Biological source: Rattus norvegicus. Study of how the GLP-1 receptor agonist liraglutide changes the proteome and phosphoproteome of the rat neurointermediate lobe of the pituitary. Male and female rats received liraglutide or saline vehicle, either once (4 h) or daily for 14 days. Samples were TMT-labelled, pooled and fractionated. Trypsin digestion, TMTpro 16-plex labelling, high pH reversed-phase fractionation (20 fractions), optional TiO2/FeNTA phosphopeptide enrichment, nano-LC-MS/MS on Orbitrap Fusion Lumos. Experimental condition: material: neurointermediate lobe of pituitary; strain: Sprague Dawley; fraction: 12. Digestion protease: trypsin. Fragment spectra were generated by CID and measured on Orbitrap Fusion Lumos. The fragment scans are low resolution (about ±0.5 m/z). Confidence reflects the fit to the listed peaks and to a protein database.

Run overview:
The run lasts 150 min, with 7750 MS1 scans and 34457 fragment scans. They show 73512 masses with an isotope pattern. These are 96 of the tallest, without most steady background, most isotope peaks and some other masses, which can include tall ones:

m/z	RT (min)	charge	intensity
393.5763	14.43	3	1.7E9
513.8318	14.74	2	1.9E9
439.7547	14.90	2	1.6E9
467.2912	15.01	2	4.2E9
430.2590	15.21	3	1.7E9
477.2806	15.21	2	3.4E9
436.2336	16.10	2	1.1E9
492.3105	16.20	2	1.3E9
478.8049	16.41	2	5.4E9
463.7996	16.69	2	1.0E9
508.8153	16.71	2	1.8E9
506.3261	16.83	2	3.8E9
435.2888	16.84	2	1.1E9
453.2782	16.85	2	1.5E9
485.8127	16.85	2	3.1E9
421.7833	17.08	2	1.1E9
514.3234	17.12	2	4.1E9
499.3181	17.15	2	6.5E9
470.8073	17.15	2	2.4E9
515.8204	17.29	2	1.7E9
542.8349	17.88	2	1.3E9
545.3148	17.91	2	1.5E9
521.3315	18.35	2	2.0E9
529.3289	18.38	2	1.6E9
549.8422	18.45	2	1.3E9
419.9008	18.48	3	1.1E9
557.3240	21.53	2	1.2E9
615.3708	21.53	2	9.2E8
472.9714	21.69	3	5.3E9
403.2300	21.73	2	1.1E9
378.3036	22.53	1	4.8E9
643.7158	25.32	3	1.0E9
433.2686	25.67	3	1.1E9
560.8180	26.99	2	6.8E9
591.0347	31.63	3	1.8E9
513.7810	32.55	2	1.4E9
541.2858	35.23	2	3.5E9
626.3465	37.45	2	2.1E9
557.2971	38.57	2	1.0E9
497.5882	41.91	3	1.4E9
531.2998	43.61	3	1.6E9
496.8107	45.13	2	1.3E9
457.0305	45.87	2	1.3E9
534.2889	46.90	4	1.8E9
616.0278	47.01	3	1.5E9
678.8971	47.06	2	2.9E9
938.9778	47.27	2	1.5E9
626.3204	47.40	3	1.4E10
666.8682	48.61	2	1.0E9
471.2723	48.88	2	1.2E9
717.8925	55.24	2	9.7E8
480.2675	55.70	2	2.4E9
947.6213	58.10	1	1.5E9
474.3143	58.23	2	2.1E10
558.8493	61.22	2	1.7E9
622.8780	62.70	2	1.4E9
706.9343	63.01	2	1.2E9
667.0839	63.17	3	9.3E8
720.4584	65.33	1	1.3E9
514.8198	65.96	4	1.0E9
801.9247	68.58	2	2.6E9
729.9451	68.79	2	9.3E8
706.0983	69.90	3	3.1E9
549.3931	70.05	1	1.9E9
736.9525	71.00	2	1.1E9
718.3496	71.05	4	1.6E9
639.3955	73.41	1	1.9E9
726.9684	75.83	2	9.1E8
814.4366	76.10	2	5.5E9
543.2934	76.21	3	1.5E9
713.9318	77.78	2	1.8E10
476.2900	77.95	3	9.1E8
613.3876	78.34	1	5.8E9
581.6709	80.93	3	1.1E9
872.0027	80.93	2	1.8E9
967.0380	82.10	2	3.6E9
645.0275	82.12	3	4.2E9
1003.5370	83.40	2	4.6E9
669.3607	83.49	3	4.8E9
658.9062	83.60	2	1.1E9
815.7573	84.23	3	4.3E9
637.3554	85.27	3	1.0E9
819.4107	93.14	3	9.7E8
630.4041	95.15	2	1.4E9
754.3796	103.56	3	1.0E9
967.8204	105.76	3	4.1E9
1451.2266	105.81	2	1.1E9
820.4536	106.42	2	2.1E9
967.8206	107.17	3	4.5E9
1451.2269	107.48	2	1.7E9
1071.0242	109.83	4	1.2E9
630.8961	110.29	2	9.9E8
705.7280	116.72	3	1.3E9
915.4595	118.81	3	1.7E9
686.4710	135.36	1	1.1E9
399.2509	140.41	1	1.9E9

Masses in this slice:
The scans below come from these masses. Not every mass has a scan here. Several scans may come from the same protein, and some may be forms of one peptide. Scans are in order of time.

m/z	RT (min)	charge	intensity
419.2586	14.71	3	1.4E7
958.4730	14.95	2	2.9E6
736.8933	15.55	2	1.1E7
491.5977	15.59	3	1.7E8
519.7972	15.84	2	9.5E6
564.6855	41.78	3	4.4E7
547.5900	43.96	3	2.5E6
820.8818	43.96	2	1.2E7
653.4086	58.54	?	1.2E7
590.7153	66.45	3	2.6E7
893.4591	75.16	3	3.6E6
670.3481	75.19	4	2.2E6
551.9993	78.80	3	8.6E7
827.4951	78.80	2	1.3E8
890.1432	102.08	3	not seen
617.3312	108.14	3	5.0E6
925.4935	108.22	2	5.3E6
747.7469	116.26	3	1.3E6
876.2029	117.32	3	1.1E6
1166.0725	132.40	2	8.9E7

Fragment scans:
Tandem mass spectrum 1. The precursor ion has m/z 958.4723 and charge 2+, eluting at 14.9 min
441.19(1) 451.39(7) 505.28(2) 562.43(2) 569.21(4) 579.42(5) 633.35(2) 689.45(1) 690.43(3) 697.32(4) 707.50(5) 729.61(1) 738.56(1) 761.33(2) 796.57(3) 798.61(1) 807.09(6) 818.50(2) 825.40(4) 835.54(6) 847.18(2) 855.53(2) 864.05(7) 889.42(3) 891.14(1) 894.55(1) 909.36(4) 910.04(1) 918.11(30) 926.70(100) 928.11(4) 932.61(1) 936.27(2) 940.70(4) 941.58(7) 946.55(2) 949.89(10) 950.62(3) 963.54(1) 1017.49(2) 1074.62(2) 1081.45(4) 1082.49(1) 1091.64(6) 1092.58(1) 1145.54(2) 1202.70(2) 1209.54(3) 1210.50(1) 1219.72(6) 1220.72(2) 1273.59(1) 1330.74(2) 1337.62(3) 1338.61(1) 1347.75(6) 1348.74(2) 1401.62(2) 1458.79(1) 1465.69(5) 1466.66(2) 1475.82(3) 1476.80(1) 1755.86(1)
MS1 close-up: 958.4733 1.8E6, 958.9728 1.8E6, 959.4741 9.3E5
Candidate sequences:
#1 [Acetyl]-M[Oxidation]NHQQQQQQQQK[TMTpro] - confident, 99%
From: Ubiquitin carboxyl-terminal hydrolase 7 (Usp7, Q4VSI4)
Peak annotations: 441.19: b3+; 451.39: y1+; 569.21: b4+; 579.42: y2+; 690.43: y3-NH3+; 697.32: b5+; 707.50: y3+; 807.09: y10++; 818.50: y4-NH3+; 825.40: b6+; 835.54: y4+; 864.05: y11++; 946.55: y5-NH3+; 1074.62: y6-NH3+; 1081.45: b8+; 1082.49: b8+ isotope; 1091.64: y6+; 1092.58: y6+ isotope; 1202.70: y7-NH3+; 1209.54: b9+; 1210.50: b9+ isotope; 1219.72: y7+; 1220.72: y7+ isotope; 1330.74: y8-NH3+; 1337.62: b10+; 1338.61: b10+ isotope; 1347.75: y8+; 1348.74: y8+ isotope; 1465.69: b11+; 1466.66: b11+ isotope; 1475.82: y9+; 1476.80: y9+ isotope

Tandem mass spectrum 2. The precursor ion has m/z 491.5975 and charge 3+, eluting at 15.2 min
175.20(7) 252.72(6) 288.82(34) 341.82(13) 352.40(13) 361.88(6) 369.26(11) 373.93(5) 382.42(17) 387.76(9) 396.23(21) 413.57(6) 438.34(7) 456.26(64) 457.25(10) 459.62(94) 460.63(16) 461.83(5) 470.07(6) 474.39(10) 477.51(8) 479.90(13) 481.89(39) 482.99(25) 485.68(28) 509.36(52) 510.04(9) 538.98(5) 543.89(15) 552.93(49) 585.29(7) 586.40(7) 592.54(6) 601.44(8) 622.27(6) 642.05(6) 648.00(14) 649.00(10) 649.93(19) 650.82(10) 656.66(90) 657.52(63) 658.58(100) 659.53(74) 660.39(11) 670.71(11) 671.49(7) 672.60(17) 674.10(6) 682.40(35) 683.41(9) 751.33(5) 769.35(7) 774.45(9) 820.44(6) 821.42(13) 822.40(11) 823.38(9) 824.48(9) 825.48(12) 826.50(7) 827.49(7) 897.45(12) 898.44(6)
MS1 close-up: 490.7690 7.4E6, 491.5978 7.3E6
Candidate sequences:
#1 [TMTpro]-RDQSPESPPR - confident, 99%
From: Neuroendocrine secretory protein 55 (Gnas, Q792G6)
Peak annotations: 175.20: y1+; 288.82: b2++; 341.82: y6++; 369.26: y3+; 396.23: b4++; 438.34: y4-H2O+; 456.26: y4+; 457.25: y4+ isotope; 485.68: precursor-H2O+++; 509.36: b6++; 543.89: b7-H2O++; 552.93: b7++; 585.29: y5+; 601.44: b8++; 649.93: b9++; 682.40: y6+; 683.41: y6+ isotope; 751.33: y7-H2O+; 769.35: y7+; 774.45: b4-NH3+; 897.45: y8+; 898.44: y8+ isotope

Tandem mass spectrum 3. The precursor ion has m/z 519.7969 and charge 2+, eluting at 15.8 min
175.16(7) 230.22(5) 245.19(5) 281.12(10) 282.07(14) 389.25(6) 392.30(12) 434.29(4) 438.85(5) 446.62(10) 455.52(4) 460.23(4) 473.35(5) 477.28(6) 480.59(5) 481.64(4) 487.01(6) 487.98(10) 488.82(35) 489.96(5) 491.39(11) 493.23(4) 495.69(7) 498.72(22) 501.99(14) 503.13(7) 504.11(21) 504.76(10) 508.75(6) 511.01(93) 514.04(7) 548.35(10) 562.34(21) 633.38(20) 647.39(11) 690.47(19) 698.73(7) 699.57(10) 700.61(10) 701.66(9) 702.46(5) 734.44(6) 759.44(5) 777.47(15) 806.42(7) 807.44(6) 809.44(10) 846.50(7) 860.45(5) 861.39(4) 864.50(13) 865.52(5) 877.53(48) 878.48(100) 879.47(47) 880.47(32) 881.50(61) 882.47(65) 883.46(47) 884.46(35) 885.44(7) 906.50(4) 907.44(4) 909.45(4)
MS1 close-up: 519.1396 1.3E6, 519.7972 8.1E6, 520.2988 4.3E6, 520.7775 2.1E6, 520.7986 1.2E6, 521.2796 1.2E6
Candidate sequences:
#1 [TMTpro]-SVAAGSSR - confident, 99%
From: E3 ubiquitin-protein ligase TRIP12 (Trip12, F1LP64)
Peak annotations: 175.16: y1+; 245.19: y2-NH3+; 389.25: y4-NH3+; 392.30: b1+; 460.23: y5-NH3+; 473.35: b2-H2O+; 477.28: y5+; 491.39: b2+; 511.01: precursor-H2O++; 548.35: y6+; 562.34: b3+; 633.38: b4+; 647.39: y7+; 690.47: b5+; 759.44: b6-H2O+; 777.47: b6+; 846.50: b7-H2O+; 864.50: b7+; 865.52: b7+ isotope

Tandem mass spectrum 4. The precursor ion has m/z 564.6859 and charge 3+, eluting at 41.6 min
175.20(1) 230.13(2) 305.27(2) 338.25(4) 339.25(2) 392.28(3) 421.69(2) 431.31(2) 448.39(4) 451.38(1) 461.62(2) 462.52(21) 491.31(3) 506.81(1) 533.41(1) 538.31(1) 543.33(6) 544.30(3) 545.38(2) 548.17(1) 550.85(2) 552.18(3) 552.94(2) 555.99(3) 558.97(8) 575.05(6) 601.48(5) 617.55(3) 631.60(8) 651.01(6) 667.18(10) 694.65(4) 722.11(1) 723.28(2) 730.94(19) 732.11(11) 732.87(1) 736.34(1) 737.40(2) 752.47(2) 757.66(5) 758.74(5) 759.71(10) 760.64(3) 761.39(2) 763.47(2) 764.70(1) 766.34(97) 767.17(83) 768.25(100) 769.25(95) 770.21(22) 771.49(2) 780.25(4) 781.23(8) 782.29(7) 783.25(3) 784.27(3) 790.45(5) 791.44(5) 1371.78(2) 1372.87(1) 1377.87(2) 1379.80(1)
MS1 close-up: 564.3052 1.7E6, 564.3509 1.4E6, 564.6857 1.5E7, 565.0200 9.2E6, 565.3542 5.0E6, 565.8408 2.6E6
Candidate sequences:
#1 [TMTpro]-SVK[TMTpro]PQLAQGR - confident, 99%
From: LSM14A mRNA processing body assembly factor (Lsm14a, A0A0G2JUK2)
Peak annotations: 392.28: b1+; 431.31: y4+; 462.52: b3++; 491.31: b2+; 558.97: precursor-H2O+++; 575.05: b5++; 601.48: y8++; 631.60: b6++; 651.01: y9++; 667.18: b7++; 730.94: b8++; 759.71: b9++

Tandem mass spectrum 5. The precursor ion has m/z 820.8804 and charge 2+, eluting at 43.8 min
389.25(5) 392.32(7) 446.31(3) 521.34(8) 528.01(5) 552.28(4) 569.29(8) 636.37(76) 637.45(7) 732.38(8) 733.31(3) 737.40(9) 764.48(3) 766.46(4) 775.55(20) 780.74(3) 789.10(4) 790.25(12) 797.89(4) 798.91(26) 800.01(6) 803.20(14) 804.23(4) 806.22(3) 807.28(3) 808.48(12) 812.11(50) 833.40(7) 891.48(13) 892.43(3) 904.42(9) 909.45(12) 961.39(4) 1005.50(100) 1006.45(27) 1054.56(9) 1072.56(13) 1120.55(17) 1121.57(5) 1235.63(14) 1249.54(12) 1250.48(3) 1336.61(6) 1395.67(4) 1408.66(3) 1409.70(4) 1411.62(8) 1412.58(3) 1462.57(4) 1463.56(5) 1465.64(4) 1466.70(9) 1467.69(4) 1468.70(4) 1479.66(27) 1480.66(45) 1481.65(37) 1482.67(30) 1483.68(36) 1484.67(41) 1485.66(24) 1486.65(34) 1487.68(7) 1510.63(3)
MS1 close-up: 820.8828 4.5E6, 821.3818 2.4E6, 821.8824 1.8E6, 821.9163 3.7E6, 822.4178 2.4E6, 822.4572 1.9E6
Candidate sequences:
#1 [TMTpro]-SEDTATYYC[Carbamidomethyl]AR - confident, 99%
From: RCG21070 (rCG_21070, A6KDF8)
Peak annotations: 389.25: y3-NH3+; 392.32: b1+; 521.34: b2+; 552.28: y4-NH3+; 569.29: y4+; 636.37: b3+; 637.45: b3+ isotope; 732.38: y5+; 733.31: y5+ isotope; 737.40: b4+; 808.48: b5+; 812.11: precursor-H2O++; 833.40: y6+; 891.48: b6-H2O+; 892.43: b6-H2O+ isotope; 904.42: y7+; 909.45: b6+; 1005.50: y8+; 1006.45: y8+ isotope; 1054.56: b7-H2O+; 1072.56: b7+; 1120.55: y9+; 1121.57: y9+ isotope; 1235.63: b8+; 1249.54: y10+; 1250.48: y10+ isotope; 1395.67: b9+; 1466.70: b10+; 1467.69: b10+ isotope

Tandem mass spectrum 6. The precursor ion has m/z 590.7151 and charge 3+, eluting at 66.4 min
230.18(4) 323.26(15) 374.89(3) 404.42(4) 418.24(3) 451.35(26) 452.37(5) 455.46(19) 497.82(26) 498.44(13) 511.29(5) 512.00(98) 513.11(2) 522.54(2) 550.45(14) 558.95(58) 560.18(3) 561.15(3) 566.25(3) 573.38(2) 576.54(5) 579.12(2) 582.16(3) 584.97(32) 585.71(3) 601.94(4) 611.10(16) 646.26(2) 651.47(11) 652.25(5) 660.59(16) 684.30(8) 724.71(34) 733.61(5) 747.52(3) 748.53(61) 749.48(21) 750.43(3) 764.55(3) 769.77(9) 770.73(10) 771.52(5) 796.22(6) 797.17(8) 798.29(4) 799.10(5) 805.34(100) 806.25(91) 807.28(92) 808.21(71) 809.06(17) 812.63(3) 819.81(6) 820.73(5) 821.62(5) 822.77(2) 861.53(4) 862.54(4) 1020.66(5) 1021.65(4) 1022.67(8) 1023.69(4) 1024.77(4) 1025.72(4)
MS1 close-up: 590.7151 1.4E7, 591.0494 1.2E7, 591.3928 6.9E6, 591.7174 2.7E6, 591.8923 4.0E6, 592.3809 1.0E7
Candidate sequences:
#1 [TMTpro]-APDK[TMTpro]VTVK[TMTpro] - probable, 90%
From: LRRGT00170 (ENSRNOG00000064104, Q6QI38)
Peak annotations: 451.35: y1+; 452.37: y1+ isotope; 455.46: b2-H2O+; 550.45: y2+; 584.97: precursor-H2O+++; 611.10: b6++; 651.47: y3+; 660.59: b7++; 1020.66: b4+

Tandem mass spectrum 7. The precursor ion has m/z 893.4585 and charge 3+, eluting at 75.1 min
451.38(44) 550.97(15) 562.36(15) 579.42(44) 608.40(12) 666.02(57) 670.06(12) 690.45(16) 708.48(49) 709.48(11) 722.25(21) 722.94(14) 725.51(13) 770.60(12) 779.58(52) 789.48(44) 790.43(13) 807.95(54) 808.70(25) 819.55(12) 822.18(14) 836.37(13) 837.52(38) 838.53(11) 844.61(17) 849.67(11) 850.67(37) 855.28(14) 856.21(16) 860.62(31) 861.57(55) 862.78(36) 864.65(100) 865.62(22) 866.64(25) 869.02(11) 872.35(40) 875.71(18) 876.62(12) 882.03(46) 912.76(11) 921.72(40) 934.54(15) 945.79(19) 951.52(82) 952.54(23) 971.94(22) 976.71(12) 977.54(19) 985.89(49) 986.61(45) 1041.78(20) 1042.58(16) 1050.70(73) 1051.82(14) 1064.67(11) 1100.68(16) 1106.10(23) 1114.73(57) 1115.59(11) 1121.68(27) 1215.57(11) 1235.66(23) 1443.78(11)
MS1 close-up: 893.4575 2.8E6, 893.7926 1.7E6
Candidate sequences:
#1 [TMTpro]-HSM[Oxidation]LPVDDDINGLNEEQK[TMTpro] - probable, 90%
From: Isovaleryl-CoA dehydrogenase, mitochondrial (Ivd, P12007)
Peak annotations: 451.38: y1+; 550.97: b7++; 562.36: y2-NH3+; 579.42: y2+; 608.40: b8++; 666.02: b9++; 690.45: y3-H2O+; 708.48: y3+; 709.48: y3+ isotope; 770.60: b11-H2O++; 779.58: b11++; 789.48: b4+; 790.43: b4+ isotope; 807.95: b12++; 819.55: y4-H2O+; 837.52: y4+; 838.53: y4+ isotope; 864.65: b13++; 921.72: b14++; 934.54: y5-NH3+; 945.79: y14++; 951.52: y5+; 952.54: y5+ isotope; 985.89: b15++; 1041.78: b16-H2O++; 1050.70: b16++; 1064.67: y6+; 1100.68: b7+; 1114.73: b17++; 1121.68: y7+; 1215.57: b8+; 1235.66: y8+; 1443.78: b10+

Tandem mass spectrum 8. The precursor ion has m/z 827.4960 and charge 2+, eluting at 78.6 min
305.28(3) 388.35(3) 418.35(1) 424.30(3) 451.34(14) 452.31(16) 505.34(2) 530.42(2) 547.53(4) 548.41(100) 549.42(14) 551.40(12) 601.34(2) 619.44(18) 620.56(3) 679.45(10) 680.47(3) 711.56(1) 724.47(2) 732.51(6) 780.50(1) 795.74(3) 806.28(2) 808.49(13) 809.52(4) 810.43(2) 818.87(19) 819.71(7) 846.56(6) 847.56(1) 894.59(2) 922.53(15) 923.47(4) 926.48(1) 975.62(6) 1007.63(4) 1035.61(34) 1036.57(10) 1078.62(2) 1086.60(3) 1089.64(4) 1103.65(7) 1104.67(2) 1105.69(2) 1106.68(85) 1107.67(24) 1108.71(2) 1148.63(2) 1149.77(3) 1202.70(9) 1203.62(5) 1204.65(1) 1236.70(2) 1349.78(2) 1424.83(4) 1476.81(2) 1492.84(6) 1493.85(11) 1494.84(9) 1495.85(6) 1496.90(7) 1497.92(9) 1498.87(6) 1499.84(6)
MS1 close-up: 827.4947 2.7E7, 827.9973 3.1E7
Candidate sequences:
#1 [TMTpro]-FVQENLAPK[TMTpro] - confident, 99%
From: Isovaleryl-CoA dehydrogenase, mitochondrial (Ivd, P12007)
Peak annotations: 424.30: a1+; 451.34: y1+; 452.31: b1+; 530.42: y2-H2O+; 548.41: y2+; 549.42: y2+ isotope; 551.40: b2+; 601.34: y3-H2O+; 619.44: y3+; 620.56: y3+ isotope; 679.45: b3+; 680.47: b3+ isotope; 732.51: y4+; 808.49: b4+; 809.52: b4+ isotope; 846.56: y5+; 847.56: y5+ isotope; 922.53: b5+; 923.47: b5+ isotope; 975.62: y6+; 1007.63: a6+; 1035.61: b6+; 1036.57: b6+ isotope; 1086.60: y7-NH3+; 1089.64: b7-NH3+; 1103.65: y7+; 1104.67: y7+ isotope; 1106.68: b7+; 1107.67: b7+ isotope; 1202.70: y8+

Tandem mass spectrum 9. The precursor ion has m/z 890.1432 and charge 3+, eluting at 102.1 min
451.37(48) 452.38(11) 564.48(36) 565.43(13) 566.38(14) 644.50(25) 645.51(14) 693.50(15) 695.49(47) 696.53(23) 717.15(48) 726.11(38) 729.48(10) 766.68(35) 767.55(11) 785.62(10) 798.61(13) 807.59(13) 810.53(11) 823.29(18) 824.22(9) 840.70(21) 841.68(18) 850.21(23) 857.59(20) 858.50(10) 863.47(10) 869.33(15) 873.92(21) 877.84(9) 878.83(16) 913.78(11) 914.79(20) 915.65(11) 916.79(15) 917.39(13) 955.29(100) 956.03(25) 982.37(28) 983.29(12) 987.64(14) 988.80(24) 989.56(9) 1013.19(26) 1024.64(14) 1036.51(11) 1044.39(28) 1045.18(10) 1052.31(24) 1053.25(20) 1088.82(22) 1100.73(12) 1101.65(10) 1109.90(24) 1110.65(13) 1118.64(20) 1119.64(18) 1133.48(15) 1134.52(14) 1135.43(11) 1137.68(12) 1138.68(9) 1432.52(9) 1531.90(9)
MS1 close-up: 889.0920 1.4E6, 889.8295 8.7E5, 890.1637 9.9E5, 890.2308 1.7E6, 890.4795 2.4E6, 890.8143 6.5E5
Candidate sequences:
#1 [TMTpro]-VENQEN[Deamidated]VSNLVIDDTELK[TMTpro] - possible, 45%
#2 [TMTpro]-VEN[Deamidated]QENVSNLVIDDTELK[TMTpro] - unlikely, 30%
#3 [TMTpro]-VENQENVSN[Deamidated]LVIDDTELK[TMTpro] - unlikely, 5%
#4 something unlisted - unlikely, 20%
Positional isomers that this scan does not fully resolve.
From: Adenylyl cyclase-associated protein 1 (Cap1, Q08163)
Peak annotations for the leading candidate: 451.37: y1+; 452.38: y1+ isotope; 564.48: y2+; 565.43: y2+ isotope; 693.50: y3+; 717.15: b10++; 766.68: b11++; 823.29: b12++; 988.80: b15++; 1024.64: y6+; 1100.73: b17-H2O++ or b7-H2O+; 1109.90: b17++; 1118.64: b7+; 1119.64: b7+ isotope; 1133.48: y17++; 1137.68: y7+; 1138.68: y7+ isotope; 1531.90: b11+

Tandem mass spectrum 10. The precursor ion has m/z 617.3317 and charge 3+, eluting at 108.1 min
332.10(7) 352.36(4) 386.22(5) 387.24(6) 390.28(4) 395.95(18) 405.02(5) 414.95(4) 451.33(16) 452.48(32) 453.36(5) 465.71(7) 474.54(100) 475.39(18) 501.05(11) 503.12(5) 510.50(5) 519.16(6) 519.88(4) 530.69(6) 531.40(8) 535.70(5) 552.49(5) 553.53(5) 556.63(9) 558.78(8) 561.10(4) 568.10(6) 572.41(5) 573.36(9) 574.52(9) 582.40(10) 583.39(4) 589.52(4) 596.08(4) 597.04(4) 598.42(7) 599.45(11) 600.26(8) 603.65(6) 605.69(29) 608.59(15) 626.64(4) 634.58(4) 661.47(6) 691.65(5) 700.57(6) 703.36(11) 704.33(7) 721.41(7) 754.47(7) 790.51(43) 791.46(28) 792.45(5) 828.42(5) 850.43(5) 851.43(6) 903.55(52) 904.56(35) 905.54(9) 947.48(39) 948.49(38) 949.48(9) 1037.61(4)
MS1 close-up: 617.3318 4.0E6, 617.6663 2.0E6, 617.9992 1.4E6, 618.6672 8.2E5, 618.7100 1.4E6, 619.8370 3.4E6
Candidate sequences:
#1 [TMTpro]-GIWELPFSPENTR - confident, 99%
From: Corticosteroid-binding globulin (Serpina6, P31211)
Peak annotations: 352.36: y6++; 390.28: y3+; 395.95: b4++; 452.48: b5++; 474.54: y8++; 501.05: b6++; 661.47: b3+; 703.36: y6+; 790.51: b4+; 791.46: b4+ isotope; 850.43: y7+; 903.55: b5+; 904.56: b5+ isotope; 947.48: y8+

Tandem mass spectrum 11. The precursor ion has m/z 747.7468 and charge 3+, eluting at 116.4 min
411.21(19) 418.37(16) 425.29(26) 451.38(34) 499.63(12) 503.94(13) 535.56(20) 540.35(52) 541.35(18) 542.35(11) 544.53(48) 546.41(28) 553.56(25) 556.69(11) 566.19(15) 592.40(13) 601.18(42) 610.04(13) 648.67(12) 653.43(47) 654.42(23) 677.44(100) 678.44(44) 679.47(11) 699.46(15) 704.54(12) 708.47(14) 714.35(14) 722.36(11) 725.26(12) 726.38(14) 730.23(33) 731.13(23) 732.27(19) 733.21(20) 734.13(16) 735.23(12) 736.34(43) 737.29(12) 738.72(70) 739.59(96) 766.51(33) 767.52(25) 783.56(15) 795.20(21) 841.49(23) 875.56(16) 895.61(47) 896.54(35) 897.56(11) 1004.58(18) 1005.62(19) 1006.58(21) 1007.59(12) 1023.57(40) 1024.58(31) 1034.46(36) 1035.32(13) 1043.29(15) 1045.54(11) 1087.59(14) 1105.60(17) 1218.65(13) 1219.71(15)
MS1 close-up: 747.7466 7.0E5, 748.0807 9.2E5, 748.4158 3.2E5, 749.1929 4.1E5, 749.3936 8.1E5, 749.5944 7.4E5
Candidate sequences:
#1 [TMTpro]-IQMPTETLQELLDLHR - confident, 99%
From: Guanylate-binding protein 2 (Gbp2, Q63663)
Peak annotations: 418.37: b1+; 425.29: y3+; 540.35: y4+; 541.35: y4+ isotope; 546.41: b2+; 601.18: b8-H2O++; 610.04: b8++; 653.43: y5+; 654.42: y5+ isotope; 677.44: b3+; 678.44: b3+ isotope; 738.72: b10++; 766.51: y6+; 795.20: b11++; 875.56: b5+; 895.61: y7+; 896.54: y7+ isotope; 1004.58: b6+; 1006.58: y8-NH3+; 1007.59: y8-NH3+ isotope; 1023.57: y8+; 1024.58: y8+ isotope; 1034.46: b15++; 1087.59: b7-H2O+; 1105.60: b7+; 1218.65: b8+

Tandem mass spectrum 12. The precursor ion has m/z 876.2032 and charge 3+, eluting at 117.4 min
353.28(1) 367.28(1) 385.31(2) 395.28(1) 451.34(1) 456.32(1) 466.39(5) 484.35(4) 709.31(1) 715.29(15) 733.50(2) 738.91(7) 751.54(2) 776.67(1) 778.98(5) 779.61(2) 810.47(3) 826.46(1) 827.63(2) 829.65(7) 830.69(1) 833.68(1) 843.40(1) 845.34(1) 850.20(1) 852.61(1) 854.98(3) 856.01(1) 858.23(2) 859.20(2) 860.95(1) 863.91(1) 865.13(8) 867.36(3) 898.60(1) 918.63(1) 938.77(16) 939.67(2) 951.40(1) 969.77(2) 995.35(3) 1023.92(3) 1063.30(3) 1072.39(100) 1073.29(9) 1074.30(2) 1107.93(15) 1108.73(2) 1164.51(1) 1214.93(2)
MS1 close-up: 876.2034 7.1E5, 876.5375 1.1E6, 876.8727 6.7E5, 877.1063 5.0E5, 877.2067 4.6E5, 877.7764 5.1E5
Candidate sequences:
#1 VVTIAPGLFATPLLTTLPDK[TMTpro]VR - confident, 99%
From: 3-hydroxyacyl-CoA dehydrogenase type-2 (Hsd17b10, O70351)
Peak annotations: 385.31: a4+; 466.39: b5-H2O+; 484.35: b5+; 715.29: y17+++; 733.50: b8-H2O+; 751.54: b8+; 778.98: y11++; 810.47: y20+++; 829.65: y12++; 854.98: b17++; 865.13: y13++; 938.77: y14++; 995.35: y15++; 1023.92: y16++; 1063.30: y17-H2O++; 1072.39: y17++; 1107.93: y18++

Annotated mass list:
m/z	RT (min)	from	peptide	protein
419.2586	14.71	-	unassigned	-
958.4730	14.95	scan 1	[Acetyl]-M[Oxidation]NHQQQQQQQQK[TMTpro]	Usp7
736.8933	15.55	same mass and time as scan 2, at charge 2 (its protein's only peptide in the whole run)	[TMTpro]-RDQSPESPPR	Gnas (rests on one peptide)
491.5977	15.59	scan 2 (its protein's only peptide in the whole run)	[TMTpro]-RDQSPESPPR	Gnas (rests on one peptide)
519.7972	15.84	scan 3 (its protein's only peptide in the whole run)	[TMTpro]-SVAAGSSR	Trip12 (rests on one peptide)
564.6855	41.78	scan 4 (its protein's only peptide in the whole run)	[TMTpro]-SVK[TMTpro]PQLAQGR	Lsm14a (rests on one peptide)
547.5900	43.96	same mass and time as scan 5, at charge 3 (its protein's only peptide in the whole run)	[TMTpro]-SEDTATYYC[Carbamidomethyl]AR	RCG21070 (A6KDF8) (rests on one peptide)
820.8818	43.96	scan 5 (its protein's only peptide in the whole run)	[TMTpro]-SEDTATYYC[Carbamidomethyl]AR	RCG21070 (A6KDF8) (rests on one peptide)
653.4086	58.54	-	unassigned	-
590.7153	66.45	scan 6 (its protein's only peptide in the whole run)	[TMTpro]-APDK[TMTpro]VTVK[TMTpro]	LRRGT00170 (Q6QI38) (rests on one peptide)
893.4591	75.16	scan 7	[TMTpro]-HSM[Oxidation]LPVDDDINGLNEEQK[TMTpro]	Ivd
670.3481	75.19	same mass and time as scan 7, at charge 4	[TMTpro]-HSM[Oxidation]LPVDDDINGLNEEQK[TMTpro]	Ivd
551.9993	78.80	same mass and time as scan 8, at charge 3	[TMTpro]-FVQENLAPK[TMTpro]	Ivd
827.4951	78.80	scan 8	[TMTpro]-FVQENLAPK[TMTpro]	Ivd
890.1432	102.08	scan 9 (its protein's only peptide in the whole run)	[TMTpro]-VENQEN[Deamidated]VSNLVIDDTELK[TMTpro] (site uncertain)	Cap1 (rests on one peptide)
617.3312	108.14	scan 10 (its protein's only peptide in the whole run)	[TMTpro]-GIWELPFSPENTR	Serpina6 (rests on one peptide)
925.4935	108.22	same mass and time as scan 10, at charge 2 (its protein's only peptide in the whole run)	[TMTpro]-GIWELPFSPENTR	Serpina6 (rests on one peptide)
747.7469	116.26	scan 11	[TMTpro]-IQMPTETLQELLDLHR	Gbp2
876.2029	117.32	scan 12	VVTIAPGLFATPLLTTLPDK[TMTpro]VR	Hsd17b10
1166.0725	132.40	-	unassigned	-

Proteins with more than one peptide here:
- Scans 7 and 8: 2 peptides of Isovaleryl-CoA dehydrogenase, mitochondrial (Ivd, P12007). These scans cover residues 31-48 and 57-65 of its 424 residues.